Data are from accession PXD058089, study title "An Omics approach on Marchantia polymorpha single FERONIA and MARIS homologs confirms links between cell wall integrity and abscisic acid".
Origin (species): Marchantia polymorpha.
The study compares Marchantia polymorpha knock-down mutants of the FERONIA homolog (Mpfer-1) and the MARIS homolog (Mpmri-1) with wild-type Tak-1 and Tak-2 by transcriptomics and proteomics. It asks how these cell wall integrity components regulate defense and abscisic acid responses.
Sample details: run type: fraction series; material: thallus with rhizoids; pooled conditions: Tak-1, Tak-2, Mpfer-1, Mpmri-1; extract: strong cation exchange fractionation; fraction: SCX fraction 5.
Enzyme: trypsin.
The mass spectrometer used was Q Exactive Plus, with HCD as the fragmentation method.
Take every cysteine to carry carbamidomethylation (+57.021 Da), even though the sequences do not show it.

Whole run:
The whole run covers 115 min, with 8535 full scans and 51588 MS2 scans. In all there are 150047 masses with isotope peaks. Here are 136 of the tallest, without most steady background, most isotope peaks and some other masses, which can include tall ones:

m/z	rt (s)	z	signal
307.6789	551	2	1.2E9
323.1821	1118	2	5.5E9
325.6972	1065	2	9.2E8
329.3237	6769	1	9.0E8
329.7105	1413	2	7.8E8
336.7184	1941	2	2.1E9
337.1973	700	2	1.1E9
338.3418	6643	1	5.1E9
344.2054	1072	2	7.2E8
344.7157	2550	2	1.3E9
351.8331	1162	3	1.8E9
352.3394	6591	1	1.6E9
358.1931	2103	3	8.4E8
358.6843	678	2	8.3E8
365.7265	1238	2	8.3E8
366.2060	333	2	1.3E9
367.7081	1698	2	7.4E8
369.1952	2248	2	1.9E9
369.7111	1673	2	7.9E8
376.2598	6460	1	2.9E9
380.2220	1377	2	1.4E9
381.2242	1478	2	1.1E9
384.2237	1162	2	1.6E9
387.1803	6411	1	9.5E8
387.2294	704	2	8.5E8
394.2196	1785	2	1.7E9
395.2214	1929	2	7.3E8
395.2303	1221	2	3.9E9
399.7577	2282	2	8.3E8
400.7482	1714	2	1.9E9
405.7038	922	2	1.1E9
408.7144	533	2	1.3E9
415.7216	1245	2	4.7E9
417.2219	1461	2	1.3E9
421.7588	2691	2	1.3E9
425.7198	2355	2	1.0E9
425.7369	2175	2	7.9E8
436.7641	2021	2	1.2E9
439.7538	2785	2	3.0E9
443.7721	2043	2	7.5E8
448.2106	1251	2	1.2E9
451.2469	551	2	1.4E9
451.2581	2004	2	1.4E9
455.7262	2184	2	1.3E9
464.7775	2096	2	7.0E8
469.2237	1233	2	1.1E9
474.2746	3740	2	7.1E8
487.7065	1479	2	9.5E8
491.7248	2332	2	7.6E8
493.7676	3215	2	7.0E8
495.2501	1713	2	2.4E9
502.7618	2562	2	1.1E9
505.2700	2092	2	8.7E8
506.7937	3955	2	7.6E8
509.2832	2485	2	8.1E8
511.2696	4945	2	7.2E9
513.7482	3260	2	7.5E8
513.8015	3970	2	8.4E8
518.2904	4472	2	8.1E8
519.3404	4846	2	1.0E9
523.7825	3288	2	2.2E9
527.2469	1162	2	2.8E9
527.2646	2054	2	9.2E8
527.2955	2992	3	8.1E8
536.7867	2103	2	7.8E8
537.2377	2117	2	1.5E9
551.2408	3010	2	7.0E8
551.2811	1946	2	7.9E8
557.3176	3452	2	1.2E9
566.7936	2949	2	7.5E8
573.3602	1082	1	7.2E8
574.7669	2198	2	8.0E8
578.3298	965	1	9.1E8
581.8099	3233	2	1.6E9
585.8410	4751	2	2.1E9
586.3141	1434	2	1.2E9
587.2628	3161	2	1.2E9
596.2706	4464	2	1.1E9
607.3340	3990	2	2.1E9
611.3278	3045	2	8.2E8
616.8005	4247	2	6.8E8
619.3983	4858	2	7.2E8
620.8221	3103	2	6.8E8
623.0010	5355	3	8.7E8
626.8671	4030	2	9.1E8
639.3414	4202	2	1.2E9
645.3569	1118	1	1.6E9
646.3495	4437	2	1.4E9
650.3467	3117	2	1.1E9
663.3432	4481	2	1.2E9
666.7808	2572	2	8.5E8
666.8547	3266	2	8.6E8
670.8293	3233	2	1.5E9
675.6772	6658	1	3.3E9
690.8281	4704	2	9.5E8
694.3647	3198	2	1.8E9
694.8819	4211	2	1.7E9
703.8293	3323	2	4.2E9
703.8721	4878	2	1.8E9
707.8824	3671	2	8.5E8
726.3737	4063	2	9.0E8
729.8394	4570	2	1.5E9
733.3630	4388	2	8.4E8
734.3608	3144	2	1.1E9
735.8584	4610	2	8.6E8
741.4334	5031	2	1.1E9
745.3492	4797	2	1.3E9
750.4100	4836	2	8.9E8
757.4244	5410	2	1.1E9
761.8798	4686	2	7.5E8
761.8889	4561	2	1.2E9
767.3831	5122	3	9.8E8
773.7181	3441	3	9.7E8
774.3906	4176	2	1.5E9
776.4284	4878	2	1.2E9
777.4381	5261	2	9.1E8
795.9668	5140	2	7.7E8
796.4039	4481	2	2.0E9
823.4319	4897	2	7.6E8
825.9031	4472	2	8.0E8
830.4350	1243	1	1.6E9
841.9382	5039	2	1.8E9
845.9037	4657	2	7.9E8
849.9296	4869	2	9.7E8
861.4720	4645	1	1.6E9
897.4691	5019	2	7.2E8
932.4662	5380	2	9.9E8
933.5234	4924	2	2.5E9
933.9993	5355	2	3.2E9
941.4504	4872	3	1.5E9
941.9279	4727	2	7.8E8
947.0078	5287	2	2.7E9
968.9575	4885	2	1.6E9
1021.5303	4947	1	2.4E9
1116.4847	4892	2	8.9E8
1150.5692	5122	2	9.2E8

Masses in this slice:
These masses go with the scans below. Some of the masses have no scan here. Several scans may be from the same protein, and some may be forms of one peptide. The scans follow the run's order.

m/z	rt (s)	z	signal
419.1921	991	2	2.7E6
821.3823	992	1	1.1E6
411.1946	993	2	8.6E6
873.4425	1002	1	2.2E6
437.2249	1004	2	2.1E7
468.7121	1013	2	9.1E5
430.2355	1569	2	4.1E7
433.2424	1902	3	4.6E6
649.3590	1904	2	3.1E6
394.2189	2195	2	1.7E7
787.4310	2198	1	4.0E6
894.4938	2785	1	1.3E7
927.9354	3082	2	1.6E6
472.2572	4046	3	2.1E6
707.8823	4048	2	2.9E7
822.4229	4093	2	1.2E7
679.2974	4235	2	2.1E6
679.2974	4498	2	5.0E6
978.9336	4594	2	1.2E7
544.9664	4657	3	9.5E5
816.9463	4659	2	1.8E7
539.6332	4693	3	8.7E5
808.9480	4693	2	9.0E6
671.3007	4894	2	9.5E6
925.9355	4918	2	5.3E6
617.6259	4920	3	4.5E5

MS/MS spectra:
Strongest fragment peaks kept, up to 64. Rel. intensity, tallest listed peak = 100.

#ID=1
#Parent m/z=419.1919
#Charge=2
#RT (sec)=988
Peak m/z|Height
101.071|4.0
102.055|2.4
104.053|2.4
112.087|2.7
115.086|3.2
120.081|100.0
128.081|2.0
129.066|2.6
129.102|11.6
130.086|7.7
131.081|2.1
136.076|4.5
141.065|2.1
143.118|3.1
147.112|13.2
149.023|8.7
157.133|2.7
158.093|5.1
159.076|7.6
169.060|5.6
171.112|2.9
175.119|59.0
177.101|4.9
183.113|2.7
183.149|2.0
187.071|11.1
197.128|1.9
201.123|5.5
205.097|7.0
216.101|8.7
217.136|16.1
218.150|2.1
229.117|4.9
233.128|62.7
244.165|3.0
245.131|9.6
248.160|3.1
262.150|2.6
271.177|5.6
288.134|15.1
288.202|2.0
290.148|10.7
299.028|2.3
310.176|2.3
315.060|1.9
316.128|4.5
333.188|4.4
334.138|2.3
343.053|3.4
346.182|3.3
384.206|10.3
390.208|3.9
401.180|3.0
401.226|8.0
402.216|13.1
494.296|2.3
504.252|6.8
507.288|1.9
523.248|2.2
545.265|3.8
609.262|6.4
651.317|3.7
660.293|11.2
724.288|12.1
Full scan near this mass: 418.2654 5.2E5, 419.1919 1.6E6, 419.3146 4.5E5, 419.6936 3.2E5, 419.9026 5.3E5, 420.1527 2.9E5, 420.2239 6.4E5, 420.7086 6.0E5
Likeliest peptide: IDEM(+15.99)ASR (confidence 98%)
Assignments: y1 = 175.119 | y2 = 262.150 | y3 = 333.188 | y5 = 609.262 | y6 = 724.288 | b2 = 229.117 | y1-NH3 = 158.093 | y5-CH4SO = 545.265 | y6-CH4SO = 660.293 | a2 = 201.123 | Imm-E = 102.055 | Imm-M = 104.053 | Imm-R-NH3 = 112.087

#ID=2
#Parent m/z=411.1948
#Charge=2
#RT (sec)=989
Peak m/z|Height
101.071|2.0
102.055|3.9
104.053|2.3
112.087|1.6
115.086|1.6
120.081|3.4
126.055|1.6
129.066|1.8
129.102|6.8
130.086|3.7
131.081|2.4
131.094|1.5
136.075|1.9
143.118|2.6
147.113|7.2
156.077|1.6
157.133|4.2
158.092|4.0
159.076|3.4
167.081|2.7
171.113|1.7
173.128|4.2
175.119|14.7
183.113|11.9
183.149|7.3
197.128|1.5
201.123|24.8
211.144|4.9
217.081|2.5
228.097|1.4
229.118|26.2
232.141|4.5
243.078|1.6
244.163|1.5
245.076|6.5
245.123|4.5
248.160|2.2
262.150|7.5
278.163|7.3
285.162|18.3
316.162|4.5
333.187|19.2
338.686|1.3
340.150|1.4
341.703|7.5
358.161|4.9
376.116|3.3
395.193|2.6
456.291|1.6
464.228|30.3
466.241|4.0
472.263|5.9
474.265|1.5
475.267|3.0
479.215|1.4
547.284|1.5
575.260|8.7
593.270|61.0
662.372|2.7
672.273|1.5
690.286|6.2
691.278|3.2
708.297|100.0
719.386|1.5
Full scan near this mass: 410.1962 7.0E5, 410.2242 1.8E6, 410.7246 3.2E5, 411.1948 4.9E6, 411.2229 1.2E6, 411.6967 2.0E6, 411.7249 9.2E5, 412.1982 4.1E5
Against scan 1, the neutral mass is about 15.99 Da lighter. Recurring here: scan 1's b2, y1, y2 and y3. Moved by the same mass: that scan's y5 to 593.270, y6 to 708.297.
Likeliest peptide: IDEMASR (confidence 99%)
Assignments: y1 = 175.119 | y2 = 262.150 | y3 = 333.187 | y4 = 464.228 | y5 = 593.270 | y6 = 708.297 | b2 = 229.118 | b3 = 358.161 | y1-NH3 = 158.092 | y2-NH3 = 245.123 | y3-NH3 = 316.162 | y5-H2O = 575.260 | y6-H2O = 690.286 | y6-NH3 = 691.278 | b3-H2O = 340.150 | a2 = 201.123 | internal AS-CO = 131.081 | internal AS = 159.076 | internal DE-CO = 217.081 | internal DE = 245.076 | internal DEM = 376.116 | Imm-E = 102.055 | Imm-M = 104.053 | Imm-R-NH3 = 112.087

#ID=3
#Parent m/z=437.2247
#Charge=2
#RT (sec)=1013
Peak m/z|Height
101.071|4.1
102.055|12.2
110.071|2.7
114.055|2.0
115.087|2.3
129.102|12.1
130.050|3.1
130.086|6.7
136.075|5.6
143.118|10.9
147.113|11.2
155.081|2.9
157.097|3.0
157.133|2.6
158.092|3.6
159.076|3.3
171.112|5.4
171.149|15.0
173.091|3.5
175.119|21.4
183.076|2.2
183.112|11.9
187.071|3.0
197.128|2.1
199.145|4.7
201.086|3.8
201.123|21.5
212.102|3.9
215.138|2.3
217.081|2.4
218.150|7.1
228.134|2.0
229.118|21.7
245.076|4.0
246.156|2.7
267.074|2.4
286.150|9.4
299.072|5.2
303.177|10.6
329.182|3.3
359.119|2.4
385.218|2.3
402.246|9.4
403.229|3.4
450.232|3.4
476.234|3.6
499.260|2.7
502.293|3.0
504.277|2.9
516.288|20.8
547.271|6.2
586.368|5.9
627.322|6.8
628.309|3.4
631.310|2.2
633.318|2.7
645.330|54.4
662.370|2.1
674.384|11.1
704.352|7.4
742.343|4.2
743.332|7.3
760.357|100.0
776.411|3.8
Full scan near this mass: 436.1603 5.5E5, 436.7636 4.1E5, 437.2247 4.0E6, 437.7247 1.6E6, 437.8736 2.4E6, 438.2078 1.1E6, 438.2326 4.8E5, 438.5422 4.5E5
Likeliest peptide: IDENVQR (confidence 99%)
Assignments: y1 = 175.119 | y2 = 303.177 | y3 = 402.246 | y4 = 516.288 | y5 = 645.330 | y6 = 760.357 | b2 = 229.118 | y1-NH3 = 158.092 | y2-NH3 = 286.150 | y3-NH3 = 385.218 | y4-NH3 = 499.260 | y5-H2O = 627.322 | y5-NH3 = 628.309 | y6-H2O = 742.343 | y6-NH3 = 743.332 | a2 = 201.123 | internal DE-CO = 217.081 | internal VQ = 228.134 | internal DE = 245.076 | internal DEN = 359.119 | Imm-Q = 101.071 | Imm-E = 102.055

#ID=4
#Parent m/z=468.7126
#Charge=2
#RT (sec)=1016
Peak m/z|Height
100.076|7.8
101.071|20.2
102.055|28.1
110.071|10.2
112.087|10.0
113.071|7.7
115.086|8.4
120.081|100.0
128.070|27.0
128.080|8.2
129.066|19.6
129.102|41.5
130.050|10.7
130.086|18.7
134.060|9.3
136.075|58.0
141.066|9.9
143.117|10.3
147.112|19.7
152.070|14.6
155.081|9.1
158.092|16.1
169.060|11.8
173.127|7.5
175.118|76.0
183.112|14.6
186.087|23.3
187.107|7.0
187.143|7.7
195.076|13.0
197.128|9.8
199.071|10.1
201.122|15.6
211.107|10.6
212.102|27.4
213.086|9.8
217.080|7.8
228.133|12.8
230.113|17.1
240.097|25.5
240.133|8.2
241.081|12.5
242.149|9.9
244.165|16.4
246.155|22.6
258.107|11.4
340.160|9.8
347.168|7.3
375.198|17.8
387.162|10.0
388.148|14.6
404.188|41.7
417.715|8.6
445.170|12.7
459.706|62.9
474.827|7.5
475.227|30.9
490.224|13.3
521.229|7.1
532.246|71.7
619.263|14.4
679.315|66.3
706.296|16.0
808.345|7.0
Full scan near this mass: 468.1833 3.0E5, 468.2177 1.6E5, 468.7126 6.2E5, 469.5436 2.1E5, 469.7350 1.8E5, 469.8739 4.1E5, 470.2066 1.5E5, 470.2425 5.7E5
Likeliest peptide: QEFGAGGDR (confidence 99%)
Assignments: y1 = 175.118 | y3 = 347.168 | y4 = 404.188 | y5 = 475.227 | y6 = 532.246 | y7 = 679.315 | y7 2+ = 340.160 | b2 = 258.107 | y1-NH3 = 158.092 | b2-H2O = 240.097 | b2-NH3 = 241.081 | b3-H2O = 387.162 | b3-NH3 = 388.148 | b4-NH3 = 445.170 | a1 = 101.071 | a2 = 230.113 | prec-H2O 2+ = 459.706 | internal GA = 129.066 | internal GAG = 186.087 | Imm-E = 102.055 | Imm-R-NH3 = 112.087 | Imm-F = 120.081

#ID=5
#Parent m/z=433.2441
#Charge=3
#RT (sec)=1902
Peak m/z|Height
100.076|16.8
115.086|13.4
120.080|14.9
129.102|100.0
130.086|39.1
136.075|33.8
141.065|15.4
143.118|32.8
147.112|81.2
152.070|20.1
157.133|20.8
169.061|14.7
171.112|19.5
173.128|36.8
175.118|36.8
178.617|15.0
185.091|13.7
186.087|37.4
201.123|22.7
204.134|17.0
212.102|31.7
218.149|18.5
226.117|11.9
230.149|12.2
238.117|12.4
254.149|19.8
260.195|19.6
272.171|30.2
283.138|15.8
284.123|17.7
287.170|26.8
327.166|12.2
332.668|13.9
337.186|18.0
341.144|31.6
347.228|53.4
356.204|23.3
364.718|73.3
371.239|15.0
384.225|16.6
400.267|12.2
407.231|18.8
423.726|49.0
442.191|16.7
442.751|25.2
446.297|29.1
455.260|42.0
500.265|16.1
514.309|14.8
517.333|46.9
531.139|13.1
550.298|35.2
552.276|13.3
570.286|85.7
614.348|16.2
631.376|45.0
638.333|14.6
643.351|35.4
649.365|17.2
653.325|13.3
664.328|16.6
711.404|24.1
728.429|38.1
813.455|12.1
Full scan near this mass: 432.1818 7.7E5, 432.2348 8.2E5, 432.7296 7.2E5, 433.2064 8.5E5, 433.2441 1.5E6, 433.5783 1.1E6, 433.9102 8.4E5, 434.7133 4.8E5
Likeliest peptide: KTGPADPNAVSLK (confidence 99%)
Assignments: y1 = 147.112 | y2 = 260.195 | y3 = 347.228 | y4 = 446.297 | y5 = 517.333 | y6 = 631.376 | y7 = 728.429 | y7 2+ = 364.718 | b2 = 230.149 | b3 = 287.170 | b4 = 384.225 | b5 = 455.260 | b6 = 570.286 | y1-H2O = 129.102 | y1-NH3 = 130.086 | y6-NH3 = 614.348 | y7-NH3 = 711.404 | y7-NH3 2+ = 356.204 | b6-H2O = 552.276 | internal GPA = 226.117 | internal PNA = 283.138 | internal PAD = 284.123 | internal TGPA = 327.166 | internal GPAD = 341.144

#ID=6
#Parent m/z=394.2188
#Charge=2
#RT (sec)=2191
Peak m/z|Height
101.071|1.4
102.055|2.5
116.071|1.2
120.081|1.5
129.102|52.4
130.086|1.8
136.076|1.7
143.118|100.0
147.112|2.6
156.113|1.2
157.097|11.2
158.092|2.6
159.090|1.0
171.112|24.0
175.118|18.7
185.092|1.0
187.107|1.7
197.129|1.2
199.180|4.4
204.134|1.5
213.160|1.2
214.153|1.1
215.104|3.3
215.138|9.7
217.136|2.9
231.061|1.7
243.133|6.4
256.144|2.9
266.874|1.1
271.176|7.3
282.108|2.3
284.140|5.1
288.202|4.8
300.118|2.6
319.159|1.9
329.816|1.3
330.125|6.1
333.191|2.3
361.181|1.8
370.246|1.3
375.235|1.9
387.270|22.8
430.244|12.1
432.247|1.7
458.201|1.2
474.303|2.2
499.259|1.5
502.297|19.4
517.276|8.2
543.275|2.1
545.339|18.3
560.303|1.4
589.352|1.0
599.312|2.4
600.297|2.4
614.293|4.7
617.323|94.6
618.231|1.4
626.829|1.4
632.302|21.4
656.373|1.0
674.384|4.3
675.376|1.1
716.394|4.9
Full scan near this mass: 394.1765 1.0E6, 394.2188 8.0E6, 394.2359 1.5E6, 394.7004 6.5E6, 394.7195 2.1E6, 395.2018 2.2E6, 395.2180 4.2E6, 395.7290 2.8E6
Likeliest peptide: AVDDVLR (confidence 99%)
Assignments: y1 = 175.118 | y2 = 288.202 | y3 = 387.270 | y4 = 502.297 | y5 = 617.323 | y6 = 716.394 | b2 = 171.112 | y1-NH3 = 158.092 | y2-NH3 = 271.176 | y3-NH3 = 370.246 | y5-H2O = 599.312 | y5-NH3 = 600.297 | a2 = 143.118 | internal VD-CO = 187.107 | internal VL = 213.160 | internal VD = 215.104 | internal DD = 231.061

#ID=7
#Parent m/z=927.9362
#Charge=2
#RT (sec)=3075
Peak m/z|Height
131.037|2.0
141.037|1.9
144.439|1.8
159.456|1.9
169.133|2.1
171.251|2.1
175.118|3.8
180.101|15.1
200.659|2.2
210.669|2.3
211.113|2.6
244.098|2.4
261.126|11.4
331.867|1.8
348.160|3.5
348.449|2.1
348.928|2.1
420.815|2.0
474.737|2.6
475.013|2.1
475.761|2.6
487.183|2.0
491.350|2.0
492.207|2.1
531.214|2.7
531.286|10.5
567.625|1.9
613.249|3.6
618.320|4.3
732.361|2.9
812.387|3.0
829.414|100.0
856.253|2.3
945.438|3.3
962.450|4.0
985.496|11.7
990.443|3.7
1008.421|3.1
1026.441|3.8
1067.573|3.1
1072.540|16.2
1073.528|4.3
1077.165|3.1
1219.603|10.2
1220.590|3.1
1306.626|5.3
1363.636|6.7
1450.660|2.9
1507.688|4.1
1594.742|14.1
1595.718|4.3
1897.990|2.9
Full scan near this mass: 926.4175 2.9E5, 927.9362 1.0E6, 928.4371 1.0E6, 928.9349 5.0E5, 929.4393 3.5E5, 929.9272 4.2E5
Likeliest peptide: LM(+15.99)SGSGSFSGVPNSPSTAR (confidence 99%)
Assignments: y1 = 175.118 | y5 = 531.286 | y6 = 618.320 | y7 = 732.361 | y8 = 829.414 | y10 = 985.496 | y11 = 1072.540 | y12 = 1219.603 | y13 = 1306.626 | y14 = 1363.636 | y16 = 1507.688 | y17 = 1594.742 | b2 = 261.126 | b3 = 348.160 | b5 = 492.207 | b11 = 1026.441 | y8-NH3 = 812.387 | b6-H2O = 531.214 | b11-CH4SO = 962.450

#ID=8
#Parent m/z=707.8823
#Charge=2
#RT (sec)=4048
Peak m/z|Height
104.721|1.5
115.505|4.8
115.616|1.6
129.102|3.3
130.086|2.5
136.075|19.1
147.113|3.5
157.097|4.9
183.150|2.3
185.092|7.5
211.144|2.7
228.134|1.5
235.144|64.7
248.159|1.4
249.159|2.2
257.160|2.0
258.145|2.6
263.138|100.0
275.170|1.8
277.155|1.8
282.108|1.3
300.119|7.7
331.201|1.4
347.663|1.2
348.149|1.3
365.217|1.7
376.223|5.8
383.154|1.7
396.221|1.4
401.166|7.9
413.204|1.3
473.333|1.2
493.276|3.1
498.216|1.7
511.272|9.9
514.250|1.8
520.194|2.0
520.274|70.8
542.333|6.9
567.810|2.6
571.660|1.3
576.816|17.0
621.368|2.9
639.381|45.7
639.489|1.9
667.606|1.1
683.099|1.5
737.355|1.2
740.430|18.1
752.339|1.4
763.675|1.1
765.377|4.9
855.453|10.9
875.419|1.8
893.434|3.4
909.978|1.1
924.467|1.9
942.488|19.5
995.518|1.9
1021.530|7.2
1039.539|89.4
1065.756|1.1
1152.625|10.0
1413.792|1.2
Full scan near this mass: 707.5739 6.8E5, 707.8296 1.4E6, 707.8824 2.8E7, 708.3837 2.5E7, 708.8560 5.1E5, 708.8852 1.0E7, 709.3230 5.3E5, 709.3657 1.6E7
Likeliest peptide: VYLPSDTPPGLQK (confidence 99%)
Assignments: y1 = 147.113 | y2 = 275.170 | y5 = 542.333 | y6 = 639.381 | y7 = 740.430 | y8 = 855.453 | y9 = 942.488 | y10 = 1039.539 | y10 2+ = 520.274 | y11 = 1152.625 | y11 2+ = 576.816 | b2 = 263.138 | b3 = 376.223 | y1-H2O = 129.102 | y1-NH3 = 130.086 | y2-H2O = 257.160 | y2-NH3 = 258.145 | y10-H2O = 1021.530 | y10-H2O 2+ = 511.272 | y11-H2O 2+ = 567.810 | a2 = 235.144 | internal PS-CO = 157.097 | internal LP-CO = 183.150 | internal PS = 185.092 | internal LP = 211.144 | internal YL-CO = 249.159 | internal YL = 277.155 | internal PSD-H2O = 282.108 | internal PSD = 300.119 | internal PPGL = 365.217 | internal PGLQ = 396.221 | internal PSDT = 401.166 | internal LPSD = 413.204 | internal PPGLQ = 493.276 | internal PSDTP = 498.216 | Imm-Y = 136.075

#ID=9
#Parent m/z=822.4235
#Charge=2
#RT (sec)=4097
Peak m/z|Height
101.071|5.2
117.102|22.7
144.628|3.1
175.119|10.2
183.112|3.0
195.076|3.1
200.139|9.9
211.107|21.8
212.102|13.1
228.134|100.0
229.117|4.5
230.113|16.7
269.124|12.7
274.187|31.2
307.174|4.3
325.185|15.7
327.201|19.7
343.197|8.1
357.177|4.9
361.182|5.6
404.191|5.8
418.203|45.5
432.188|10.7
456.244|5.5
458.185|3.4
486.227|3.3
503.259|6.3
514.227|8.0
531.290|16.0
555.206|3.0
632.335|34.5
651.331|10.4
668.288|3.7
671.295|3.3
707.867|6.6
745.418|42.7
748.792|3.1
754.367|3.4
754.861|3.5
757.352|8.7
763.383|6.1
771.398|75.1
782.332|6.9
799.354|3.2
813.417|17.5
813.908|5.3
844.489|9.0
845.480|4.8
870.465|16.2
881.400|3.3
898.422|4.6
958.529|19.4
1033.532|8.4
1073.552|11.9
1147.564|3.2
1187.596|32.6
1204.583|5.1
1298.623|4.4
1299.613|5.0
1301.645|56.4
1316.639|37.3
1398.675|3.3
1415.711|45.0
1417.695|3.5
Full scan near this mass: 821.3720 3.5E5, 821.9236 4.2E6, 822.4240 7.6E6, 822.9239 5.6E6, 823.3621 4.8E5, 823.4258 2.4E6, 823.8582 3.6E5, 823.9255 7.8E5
Likeliest peptide: QTLPGNYVPTSPDVR (confidence 99%)
Assignments: y1 = 175.119 | y2 = 274.187 | y7 = 771.398 | y8 = 870.465 | y9 = 1033.532 | y10 = 1147.564 | y11 = 1204.583 | y12 = 1301.645 | y12 2+ = 651.331 | y13 2+ = 707.867 | b2 = 230.113 | b3 = 343.197 | y7-NH3 = 754.367 | b2-H2O = 212.102 | b3-H2O = 325.185 | b7-NH3 = 757.352 | a1 = 101.071 | prec-H2O 2+ = 813.417 | prec-NH3 2+ = 813.908 | internal PGN = 269.124 | internal PGNY = 432.188
Probable second peptide in the scan: VQVENDNVLTIGGER, charge 2, m/z 821.92; its peaks: b2 = 228.134 | b3 = 327.201 | y3 = 361.182 | y4 = 418.203 | b4 = 456.244 | y5 = 531.290 | y6 = 632.335 | y7 = 745.418 | b7 = 799.354 | y8 = 844.489 | b8 = 898.422 | y9 = 958.529 | y10 = 1073.552 | y11 = 1187.596 | y12 = 1316.639 | y13 = 1415.711

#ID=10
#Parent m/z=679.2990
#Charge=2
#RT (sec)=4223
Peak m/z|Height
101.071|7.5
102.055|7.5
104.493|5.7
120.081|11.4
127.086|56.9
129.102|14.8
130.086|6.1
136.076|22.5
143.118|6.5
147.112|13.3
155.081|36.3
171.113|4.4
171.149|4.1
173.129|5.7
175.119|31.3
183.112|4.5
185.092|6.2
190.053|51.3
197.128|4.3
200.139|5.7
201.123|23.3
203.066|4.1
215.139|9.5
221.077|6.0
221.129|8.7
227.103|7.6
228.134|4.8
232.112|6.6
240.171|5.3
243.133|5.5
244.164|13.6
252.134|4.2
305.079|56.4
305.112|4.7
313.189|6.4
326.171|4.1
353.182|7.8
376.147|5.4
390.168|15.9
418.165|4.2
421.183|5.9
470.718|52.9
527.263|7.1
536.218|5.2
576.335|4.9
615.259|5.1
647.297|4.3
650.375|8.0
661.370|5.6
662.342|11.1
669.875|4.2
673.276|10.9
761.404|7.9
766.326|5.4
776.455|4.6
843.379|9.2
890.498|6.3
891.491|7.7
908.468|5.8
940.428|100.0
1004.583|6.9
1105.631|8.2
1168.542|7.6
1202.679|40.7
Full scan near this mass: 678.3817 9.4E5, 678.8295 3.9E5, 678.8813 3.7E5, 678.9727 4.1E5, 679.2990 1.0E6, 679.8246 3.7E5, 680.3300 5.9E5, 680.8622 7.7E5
Likeliest peptide: (+42.01)-M(+15.99)DIPGLHDMDR (confidence 99%)
Assignments: y1 = 175.119 | y3 = 421.183 | y4 = 536.218 | y5 = 673.276 | y7 = 843.379 | y8 = 940.428 | y8 2+ = 470.718 | y9 2+ = 527.263 | y10 = 1168.542 | b1 = 190.053 | b2 = 305.079 | b3 = 418.165 | a3 = 390.168 | prec-CH4SO 2+ = 647.297 | internal GL-CO = 143.118 | internal GL = 171.113 | internal DIP = 326.171
Probable second peptide in the scan: GPPTLNSLSLTQK, charge 2, m/z 678.38; its peaks: y1 = 147.112 | b2 = 155.081 | b3 = 252.134 | b4 = 353.182 | y5 = 576.335 | y7 = 776.455 | y8 = 890.498

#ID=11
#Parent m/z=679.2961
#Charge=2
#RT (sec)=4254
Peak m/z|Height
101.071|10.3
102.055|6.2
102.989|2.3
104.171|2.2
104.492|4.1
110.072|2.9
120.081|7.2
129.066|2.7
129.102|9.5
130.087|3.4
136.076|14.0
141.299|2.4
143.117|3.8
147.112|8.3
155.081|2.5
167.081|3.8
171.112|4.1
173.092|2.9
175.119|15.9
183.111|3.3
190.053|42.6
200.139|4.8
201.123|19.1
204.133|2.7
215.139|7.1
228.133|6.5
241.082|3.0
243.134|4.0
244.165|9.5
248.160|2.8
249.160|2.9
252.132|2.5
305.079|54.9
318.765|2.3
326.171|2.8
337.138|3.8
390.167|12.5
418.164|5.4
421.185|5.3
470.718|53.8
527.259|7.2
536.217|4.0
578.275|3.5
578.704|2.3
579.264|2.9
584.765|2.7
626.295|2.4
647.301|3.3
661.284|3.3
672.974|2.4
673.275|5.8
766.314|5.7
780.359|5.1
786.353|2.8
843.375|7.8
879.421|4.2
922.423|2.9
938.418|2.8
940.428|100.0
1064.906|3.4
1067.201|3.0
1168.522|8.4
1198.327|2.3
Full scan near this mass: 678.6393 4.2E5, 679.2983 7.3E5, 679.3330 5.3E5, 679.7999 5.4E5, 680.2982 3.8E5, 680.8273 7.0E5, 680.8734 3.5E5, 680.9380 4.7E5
Same precursor as scan 10. Shared peaks include that scan's y1, y3, y4, y5, y7, y8, y8 2+ and y9 2+.
Likeliest peptide: (+42.01)-M(+15.99)DIPGLHDMDR (confidence 99%)
Assignments: y1 = 175.119 | y3 = 421.185 | y4 = 536.217 | y5 = 673.275 | y5 2+ = 337.138 | y6 = 786.353 | y7 = 843.375 | y8 = 940.428 | y8 2+ = 470.718 | y9 2+ = 527.259 | b1 = 190.053 | b2 = 305.079 | b3 = 418.164 | y8-H2O = 922.423 | b2-CH4SO = 241.082 | a3 = 390.167 | prec-CH4SO 2+ = 647.301 | internal GL-CO = 143.117 | internal PG = 155.081 | internal GL = 171.112 | internal DIP = 326.171 | Imm-H = 110.072

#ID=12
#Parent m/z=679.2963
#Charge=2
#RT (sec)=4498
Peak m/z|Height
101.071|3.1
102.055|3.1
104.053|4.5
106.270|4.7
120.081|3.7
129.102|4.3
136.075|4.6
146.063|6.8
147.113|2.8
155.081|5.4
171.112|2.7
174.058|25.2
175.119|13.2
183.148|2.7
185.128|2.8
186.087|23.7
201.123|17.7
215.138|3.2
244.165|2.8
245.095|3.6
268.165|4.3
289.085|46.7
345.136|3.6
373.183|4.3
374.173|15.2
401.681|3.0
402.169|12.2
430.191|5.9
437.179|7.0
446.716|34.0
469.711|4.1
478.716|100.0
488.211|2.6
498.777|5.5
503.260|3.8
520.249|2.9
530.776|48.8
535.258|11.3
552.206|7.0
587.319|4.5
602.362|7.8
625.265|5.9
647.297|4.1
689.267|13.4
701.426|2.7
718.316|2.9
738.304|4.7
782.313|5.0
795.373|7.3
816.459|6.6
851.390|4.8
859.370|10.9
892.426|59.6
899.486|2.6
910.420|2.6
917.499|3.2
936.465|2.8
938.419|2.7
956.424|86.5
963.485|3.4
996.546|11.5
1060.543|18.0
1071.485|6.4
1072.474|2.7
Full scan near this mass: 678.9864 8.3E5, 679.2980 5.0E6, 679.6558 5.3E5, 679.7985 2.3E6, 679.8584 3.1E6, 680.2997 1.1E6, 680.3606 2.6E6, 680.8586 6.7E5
Likeliest peptide: (+42.01)-MDIPGLHDM(+15.99)DR (confidence 99%)
Assignments: y1 = 175.119 | y3 = 437.179 | y4 = 552.206 | y5 = 689.267 | y5 2+ = 345.136 | y6 2+ = 401.681 | y7 = 859.370 | y7 2+ = 430.191 | y8 = 956.424 | y8 2+ = 478.716 | y9 2+ = 535.258 | b1 = 174.058 | b2 = 289.085 | b3 = 402.169 | y3-CH4SO = 373.183 | y4-CH4SO = 488.211 | y5-CH4SO = 625.265 | y7-CH4SO = 795.373 | y8-CH4SO = 892.426 | y8-H2O = 938.419 | y8-CH4SO 2+ = 446.716 | y8-H2O 2+ = 469.711 | y9-CH4SO 2+ = 503.260 | a1 = 146.063 | a3 = 374.173 | prec-CH4SO 2+ = 647.297 | internal PG = 155.081 | internal GL = 171.112 | internal IPG = 268.165 | internal PGLHD = 520.249 | Imm-M = 104.053

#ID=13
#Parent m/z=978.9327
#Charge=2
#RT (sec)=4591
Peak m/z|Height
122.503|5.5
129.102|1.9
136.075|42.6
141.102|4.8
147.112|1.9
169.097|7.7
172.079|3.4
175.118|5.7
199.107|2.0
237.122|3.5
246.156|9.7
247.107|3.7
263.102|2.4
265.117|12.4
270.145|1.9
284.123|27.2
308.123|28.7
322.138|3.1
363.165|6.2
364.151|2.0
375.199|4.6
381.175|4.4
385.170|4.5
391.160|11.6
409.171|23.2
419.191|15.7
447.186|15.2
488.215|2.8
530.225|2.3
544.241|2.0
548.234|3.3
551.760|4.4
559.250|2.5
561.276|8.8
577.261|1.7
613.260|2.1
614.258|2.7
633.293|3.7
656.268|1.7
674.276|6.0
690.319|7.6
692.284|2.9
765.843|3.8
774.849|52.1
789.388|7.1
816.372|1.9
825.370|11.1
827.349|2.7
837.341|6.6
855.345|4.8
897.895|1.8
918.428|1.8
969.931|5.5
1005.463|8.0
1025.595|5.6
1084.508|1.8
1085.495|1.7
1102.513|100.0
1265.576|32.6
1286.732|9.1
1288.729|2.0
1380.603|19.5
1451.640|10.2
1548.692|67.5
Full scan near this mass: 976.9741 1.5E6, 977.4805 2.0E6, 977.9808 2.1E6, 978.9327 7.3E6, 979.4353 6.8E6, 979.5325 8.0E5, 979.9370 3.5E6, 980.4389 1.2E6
Likeliest peptide: SGYTPADYPSEVEWEAR (confidence 99%)
Assignments: y1 = 175.118 | y2 = 246.156 | y3 = 375.199 | y4 = 561.276 | y5 = 690.319 | y6 = 789.388 | y7 = 918.428 | y8 = 1005.463 | y9 = 1102.513 | y9 2+ = 551.760 | y10 = 1265.576 | y10 2+ = 633.293 | y11 = 1380.603 | y12 = 1451.640 | y13 = 1548.692 | y13 2+ = 774.849 | y14 2+ = 825.370 | b3 = 308.123 | b4 = 409.171 | b6 = 577.261 | b7 = 692.284 | b8 = 855.345 | y9-H2O = 1084.508 | y9-NH3 = 1085.495 | y13-H2O 2+ = 765.843 | y14-H2O 2+ = 816.372 | y15-H2O 2+ = 897.895 | b4-H2O = 391.160 | b5-H2O = 488.215 | b6-H2O = 559.250 | b7-H2O = 674.276 | b8-H2O = 837.341 | a4 = 381.175 | a8 = 827.349 | prec-H2O 2+ = 969.931 | internal PA-CO = 141.102 | internal PA = 169.097 | internal TP = 199.107 | internal YT-CO = 237.122 | internal YT-H2O = 247.107 | internal YT = 265.117 | internal TPA = 270.145 | internal PAD = 284.123 | internal GYT = 322.138 | internal TPAD = 385.170 | internal GYTP = 419.191 | internal PADY = 447.186 | internal EVEW = 544.241 | Imm-Y = 136.075

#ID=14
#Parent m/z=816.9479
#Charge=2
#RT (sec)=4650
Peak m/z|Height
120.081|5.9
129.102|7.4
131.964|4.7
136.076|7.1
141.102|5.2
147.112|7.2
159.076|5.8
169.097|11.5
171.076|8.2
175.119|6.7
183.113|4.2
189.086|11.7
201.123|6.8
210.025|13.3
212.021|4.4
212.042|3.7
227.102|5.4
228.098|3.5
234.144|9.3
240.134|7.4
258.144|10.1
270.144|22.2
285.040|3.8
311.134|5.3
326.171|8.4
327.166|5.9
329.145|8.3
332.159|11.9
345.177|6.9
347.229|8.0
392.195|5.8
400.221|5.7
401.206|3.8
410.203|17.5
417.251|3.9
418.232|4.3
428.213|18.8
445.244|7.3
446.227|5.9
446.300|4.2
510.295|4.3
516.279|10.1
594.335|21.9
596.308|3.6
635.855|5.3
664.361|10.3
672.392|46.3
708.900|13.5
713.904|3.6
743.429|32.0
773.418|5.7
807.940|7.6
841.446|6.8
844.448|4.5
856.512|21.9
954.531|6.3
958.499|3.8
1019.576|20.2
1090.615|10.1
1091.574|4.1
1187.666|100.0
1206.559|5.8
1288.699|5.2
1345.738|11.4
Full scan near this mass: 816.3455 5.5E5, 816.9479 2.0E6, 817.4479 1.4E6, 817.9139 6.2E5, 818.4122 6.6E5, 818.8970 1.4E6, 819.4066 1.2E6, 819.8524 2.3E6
Likeliest peptide: STVGTPAYIAPEVLSK (confidence 99%)
Assignments: y1 = 147.112 | y2 = 234.144 | y3 = 347.229 | y4 = 446.300 | y6 = 672.392 | y7 = 743.429 | y8 = 856.512 | y9 = 1019.576 | y9 2+ = 510.295 | y10 = 1090.615 | y11 = 1187.666 | y11 2+ = 594.335 | y12 = 1288.699 | y13 = 1345.738 | b2 = 189.086 | b4 = 345.177 | b5 = 446.227 | y1-H2O = 129.102 | y12-H2O 2+ = 635.855 | y13-H2O 2+ = 664.361 | y14-H2O 2+ = 713.904 | b2-H2O = 171.076 | b3-H2O = 270.144 | b4-H2O = 327.166 | b5-H2O = 428.213 | b7-H2O = 596.308 | a5 = 418.232 | prec-H2O 2+ = 807.940 | internal PA-CO = 141.102 | internal GT = 159.076 | internal PA = 169.097 | internal TV-H2O = 183.113 | internal TV = 201.123 | internal PE = 227.102 | internal TVG-H2O = 240.134 | internal TVG = 258.144 | internal PEV = 326.171 | internal PAY = 332.159 | internal PAYI = 445.244 | internal PAYIA = 516.279 | Imm-Y = 136.076

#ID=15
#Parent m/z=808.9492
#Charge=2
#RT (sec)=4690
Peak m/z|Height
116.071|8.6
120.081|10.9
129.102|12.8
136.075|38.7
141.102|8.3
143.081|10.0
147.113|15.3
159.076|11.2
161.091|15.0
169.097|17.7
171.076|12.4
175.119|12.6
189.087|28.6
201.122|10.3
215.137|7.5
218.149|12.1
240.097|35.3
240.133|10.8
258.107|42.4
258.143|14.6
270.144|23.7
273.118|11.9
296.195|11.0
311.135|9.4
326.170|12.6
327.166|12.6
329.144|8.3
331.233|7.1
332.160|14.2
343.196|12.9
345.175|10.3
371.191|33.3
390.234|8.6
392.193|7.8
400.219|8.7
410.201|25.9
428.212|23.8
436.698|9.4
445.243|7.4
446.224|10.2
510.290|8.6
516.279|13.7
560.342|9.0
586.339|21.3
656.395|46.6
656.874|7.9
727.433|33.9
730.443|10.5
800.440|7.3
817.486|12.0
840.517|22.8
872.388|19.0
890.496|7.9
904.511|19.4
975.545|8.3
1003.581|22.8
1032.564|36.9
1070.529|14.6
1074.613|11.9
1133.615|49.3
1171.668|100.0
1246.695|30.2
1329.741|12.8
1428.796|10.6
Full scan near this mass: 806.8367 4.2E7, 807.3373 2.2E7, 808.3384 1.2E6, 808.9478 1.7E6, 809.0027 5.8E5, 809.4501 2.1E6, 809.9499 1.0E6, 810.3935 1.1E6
Likeliest peptide: STVGTPAYIAPEVLAK (confidence 99%)
Assignments: y1 = 147.113 | y2 = 218.149 | y3 = 331.233 | y6 = 656.395 | y7 = 727.433 | y8 = 840.517 | y9 = 1003.581 | y10 = 1074.613 | y11 = 1171.668 | y11 2+ = 586.339 | y13 = 1329.741 | y14 = 1428.796 | b2 = 189.087 | b4 = 345.175 | b5 = 446.224 | y1-H2O = 129.102 | y2-NH3 = 201.122 | b2-H2O = 171.076 | b3-H2O = 270.144 | b4-H2O = 327.166 | b5-H2O = 428.212 | a2 = 161.091 | prec-NH3 2+ = 800.440 | internal PA-CO = 141.102 | internal GT = 159.076 | internal PA = 169.097 | internal TVG-H2O = 240.133 | internal TVG = 258.143 | internal PEV = 326.170 | internal PAY = 332.160 | internal PAYI = 445.243 | internal PEVLA = 510.290 | internal PAYIA = 516.279 | Imm-Y = 136.075

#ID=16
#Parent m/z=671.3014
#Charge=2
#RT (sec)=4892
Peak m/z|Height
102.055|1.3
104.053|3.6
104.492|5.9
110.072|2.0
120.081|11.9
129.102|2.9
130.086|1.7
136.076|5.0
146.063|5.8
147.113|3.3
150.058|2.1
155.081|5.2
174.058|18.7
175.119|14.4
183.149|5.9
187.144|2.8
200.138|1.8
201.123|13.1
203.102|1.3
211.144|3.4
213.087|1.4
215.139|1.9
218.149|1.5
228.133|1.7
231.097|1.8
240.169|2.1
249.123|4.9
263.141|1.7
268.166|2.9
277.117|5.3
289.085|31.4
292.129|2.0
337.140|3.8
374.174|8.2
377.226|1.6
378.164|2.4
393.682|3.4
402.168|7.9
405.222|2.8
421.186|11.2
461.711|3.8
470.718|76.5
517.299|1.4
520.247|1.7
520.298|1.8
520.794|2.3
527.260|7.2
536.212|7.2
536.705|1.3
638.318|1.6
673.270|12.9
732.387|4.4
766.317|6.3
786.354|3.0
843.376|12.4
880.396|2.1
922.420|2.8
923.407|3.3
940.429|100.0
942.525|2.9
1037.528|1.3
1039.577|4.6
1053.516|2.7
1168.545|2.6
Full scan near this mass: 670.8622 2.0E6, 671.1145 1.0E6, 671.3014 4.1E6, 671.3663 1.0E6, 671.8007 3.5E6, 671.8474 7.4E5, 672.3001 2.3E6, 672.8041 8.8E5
Against scan 11, this peptide measures about 15.99 Da lighter. Shared peaks include scan 11's y4, y5, y5 2+, y6, y7, y8, y8 2+ and y9 2+. Shifted by that mass: that scan's b1 to 174.058, b2 to 289.085, b3 to 402.168.
Likeliest peptide: (+42.01)-MDIPGLHDMDR (confidence 99%)
Assignments: y1 = 175.119 | y3 = 421.186 | y4 = 536.212 | y5 = 673.270 | y5 2+ = 337.140 | y6 = 786.354 | y6 2+ = 393.682 | y7 = 843.376 | y8 = 940.429 | y8 2+ = 470.718 | y9 = 1053.516 | y9 2+ = 527.260 | y10 = 1168.545 | b1 = 174.058 | b2 = 289.085 | b3 = 402.168 | y8-H2O = 922.420 | y8-NH3 = 923.407 | y8-H2O 2+ = 461.711 | a1 = 146.063 | a3 = 374.174 | internal PG = 155.081 | internal IP-CO = 183.149 | internal IP = 211.144 | internal IPG = 268.166 | internal PGLH = 405.222 | internal PGLHD = 520.247 | Imm-M = 104.053 | Imm-H = 110.072

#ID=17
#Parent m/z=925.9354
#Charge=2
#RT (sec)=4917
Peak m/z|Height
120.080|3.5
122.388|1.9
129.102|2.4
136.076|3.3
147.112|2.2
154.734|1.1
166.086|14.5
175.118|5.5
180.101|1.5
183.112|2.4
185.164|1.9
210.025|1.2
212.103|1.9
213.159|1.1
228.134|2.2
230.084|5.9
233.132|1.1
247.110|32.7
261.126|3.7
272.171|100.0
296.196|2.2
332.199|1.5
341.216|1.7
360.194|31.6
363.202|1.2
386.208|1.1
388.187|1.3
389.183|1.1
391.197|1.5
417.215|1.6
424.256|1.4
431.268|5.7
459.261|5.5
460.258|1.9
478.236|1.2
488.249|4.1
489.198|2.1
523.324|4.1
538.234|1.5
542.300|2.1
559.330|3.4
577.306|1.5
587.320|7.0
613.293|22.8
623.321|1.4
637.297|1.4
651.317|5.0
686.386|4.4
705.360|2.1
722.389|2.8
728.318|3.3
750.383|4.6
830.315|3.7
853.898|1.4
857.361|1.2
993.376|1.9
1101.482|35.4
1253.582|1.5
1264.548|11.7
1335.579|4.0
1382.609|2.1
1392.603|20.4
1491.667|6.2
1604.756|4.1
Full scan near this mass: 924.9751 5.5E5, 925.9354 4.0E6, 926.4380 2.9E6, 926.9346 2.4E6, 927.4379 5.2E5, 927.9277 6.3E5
Likeliest peptide: VM(+15.99)LVGAYPFEDPEDPR (confidence 99%)
Assignments: y1 = 175.118 | y2 = 272.171 | y5 = 613.293 | y6 = 728.318 | y7 = 857.361 | y9 = 1101.482 | y10 = 1264.548 | y11 = 1335.579 | y12 = 1392.603 | y13 = 1491.667 | y14 = 1604.756 | b2 = 247.110 | b3 = 360.194 | b4 = 459.261 | b6 = 587.320 | b7 = 750.383 | b2-CH4SO = 183.112 | b3-CH4SO = 296.196 | b6-CH4SO = 523.324 | b7-CH4SO = 686.386 | a3 = 332.199 | a4 = 431.268 | a6 = 559.330 | a7 = 722.389 | internal LV-CO = 185.164 | internal LV = 213.159 | internal VGA = 228.134 | internal M(+15.99)L-CO = 233.132 | internal M(+15.99)L = 261.126 | internal LVGA = 341.216 | internal GAYP = 389.183 | internal VGAY = 391.197 | internal M(+15.99)LVG = 417.215 | internal PFED = 489.198 | Imm-F = 120.080 | Imm-Y = 136.076

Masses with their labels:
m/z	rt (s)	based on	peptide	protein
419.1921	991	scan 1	IDEM(+15.99)ASR	Uncharacterized protein (A0AAF6B1R3)
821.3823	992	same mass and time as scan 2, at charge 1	IDEMASR	Uncharacterized protein (A0AAF6B1R3)
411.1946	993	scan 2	IDEMASR	Uncharacterized protein (A0AAF6B1R3)
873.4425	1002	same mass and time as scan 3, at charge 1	IDENVQR	non-specific serine/threonine protein kinase (A0AAF6ATU4)
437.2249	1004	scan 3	IDENVQR	non-specific serine/threonine protein kinase (A0AAF6ATU4)
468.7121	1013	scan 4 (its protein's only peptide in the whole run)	QEFGAGGDR	F-box domain-containing protein (A0AAF6AS62) (rests on one peptide)
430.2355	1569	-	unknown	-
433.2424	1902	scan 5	KTGPADPNAVSLK	Lipoxygenase (A0A176VNA9)
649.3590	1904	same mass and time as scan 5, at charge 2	KTGPADPNAVSLK	Lipoxygenase (A0A176VNA9)
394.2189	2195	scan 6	AVDDVLR	Uncharacterized protein (A0AAF6B1R3)
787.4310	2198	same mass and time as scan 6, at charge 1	AVDDVLR	Uncharacterized protein (A0AAF6B1R3)
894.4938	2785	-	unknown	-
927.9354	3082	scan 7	LM(+15.99)SGSGSFSGVPNSPSTAR	Uncharacterized protein (A0AAF6B1R3)
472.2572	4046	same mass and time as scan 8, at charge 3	VYLPSDTPPGLQK	Lipoxygenase (A0A176VNA9)
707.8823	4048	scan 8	VYLPSDTPPGLQK	Lipoxygenase (A0A176VNA9)
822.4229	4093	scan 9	QTLPGNYVPTSPDVR	Uncharacterized protein (A0AAF6B1R3)
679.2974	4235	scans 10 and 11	(+42.01)-M(+15.99)DIPGLHDMDR	non-specific serine/threonine protein kinase (A0AAF6ATU4)
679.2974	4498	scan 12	(+42.01)-MDIPGLHDM(+15.99)DR	non-specific serine/threonine protein kinase (A0AAF6ATU4)
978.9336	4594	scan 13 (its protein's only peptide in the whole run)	SGYTPADYPSEVEWEAR	glutathione synthase (A0A176WJ53) (rests on one peptide)
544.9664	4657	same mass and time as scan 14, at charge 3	STVGTPAYIAPEVLSK	non-specific serine/threonine protein kinase (A0AAF6ATU4)
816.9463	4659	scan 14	STVGTPAYIAPEVLSK	non-specific serine/threonine protein kinase (A0AAF6ATU4)
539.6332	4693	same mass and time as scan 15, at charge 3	STVGTPAYIAPEVLAK	a variant or close relative of non-specific serine/threonine protein kinase (A0AAF6ATU4)
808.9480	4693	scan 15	STVGTPAYIAPEVLAK	a variant or close relative of non-specific serine/threonine protein kinase (A0AAF6ATU4)
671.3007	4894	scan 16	(+42.01)-MDIPGLHDMDR	non-specific serine/threonine protein kinase (A0AAF6ATU4)
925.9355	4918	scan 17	VM(+15.99)LVGAYPFEDPEDPR	non-specific serine/threonine protein kinase (A0AAF6ATU4)
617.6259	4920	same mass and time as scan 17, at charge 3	VM(+15.99)LVGAYPFEDPEDPR	non-specific serine/threonine protein kinase (A0AAF6ATU4)

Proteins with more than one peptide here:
- Scans 1, 2, 6, 7 and 9: 4 peptides of Uncharacterized protein (Mp_3g17240, A0AAF6B1R3). These scans cover residues 93-99, 106-112, 145-163 and 231-245 of its 273 residues.
- Scans 3, 10, 11, 12, 14, 15, 16 and 17: 5 peptides of non-specific serine/threonine protein kinase (Mp_1g24460, A0AAF6ATU4) or of its close relatives.
- Scans 5 and 8: 2 peptides of Lipoxygenase (AXG93_2381s1250, A0A176VNA9). These scans cover residues 91-103 and 244-256 of its 955 residues.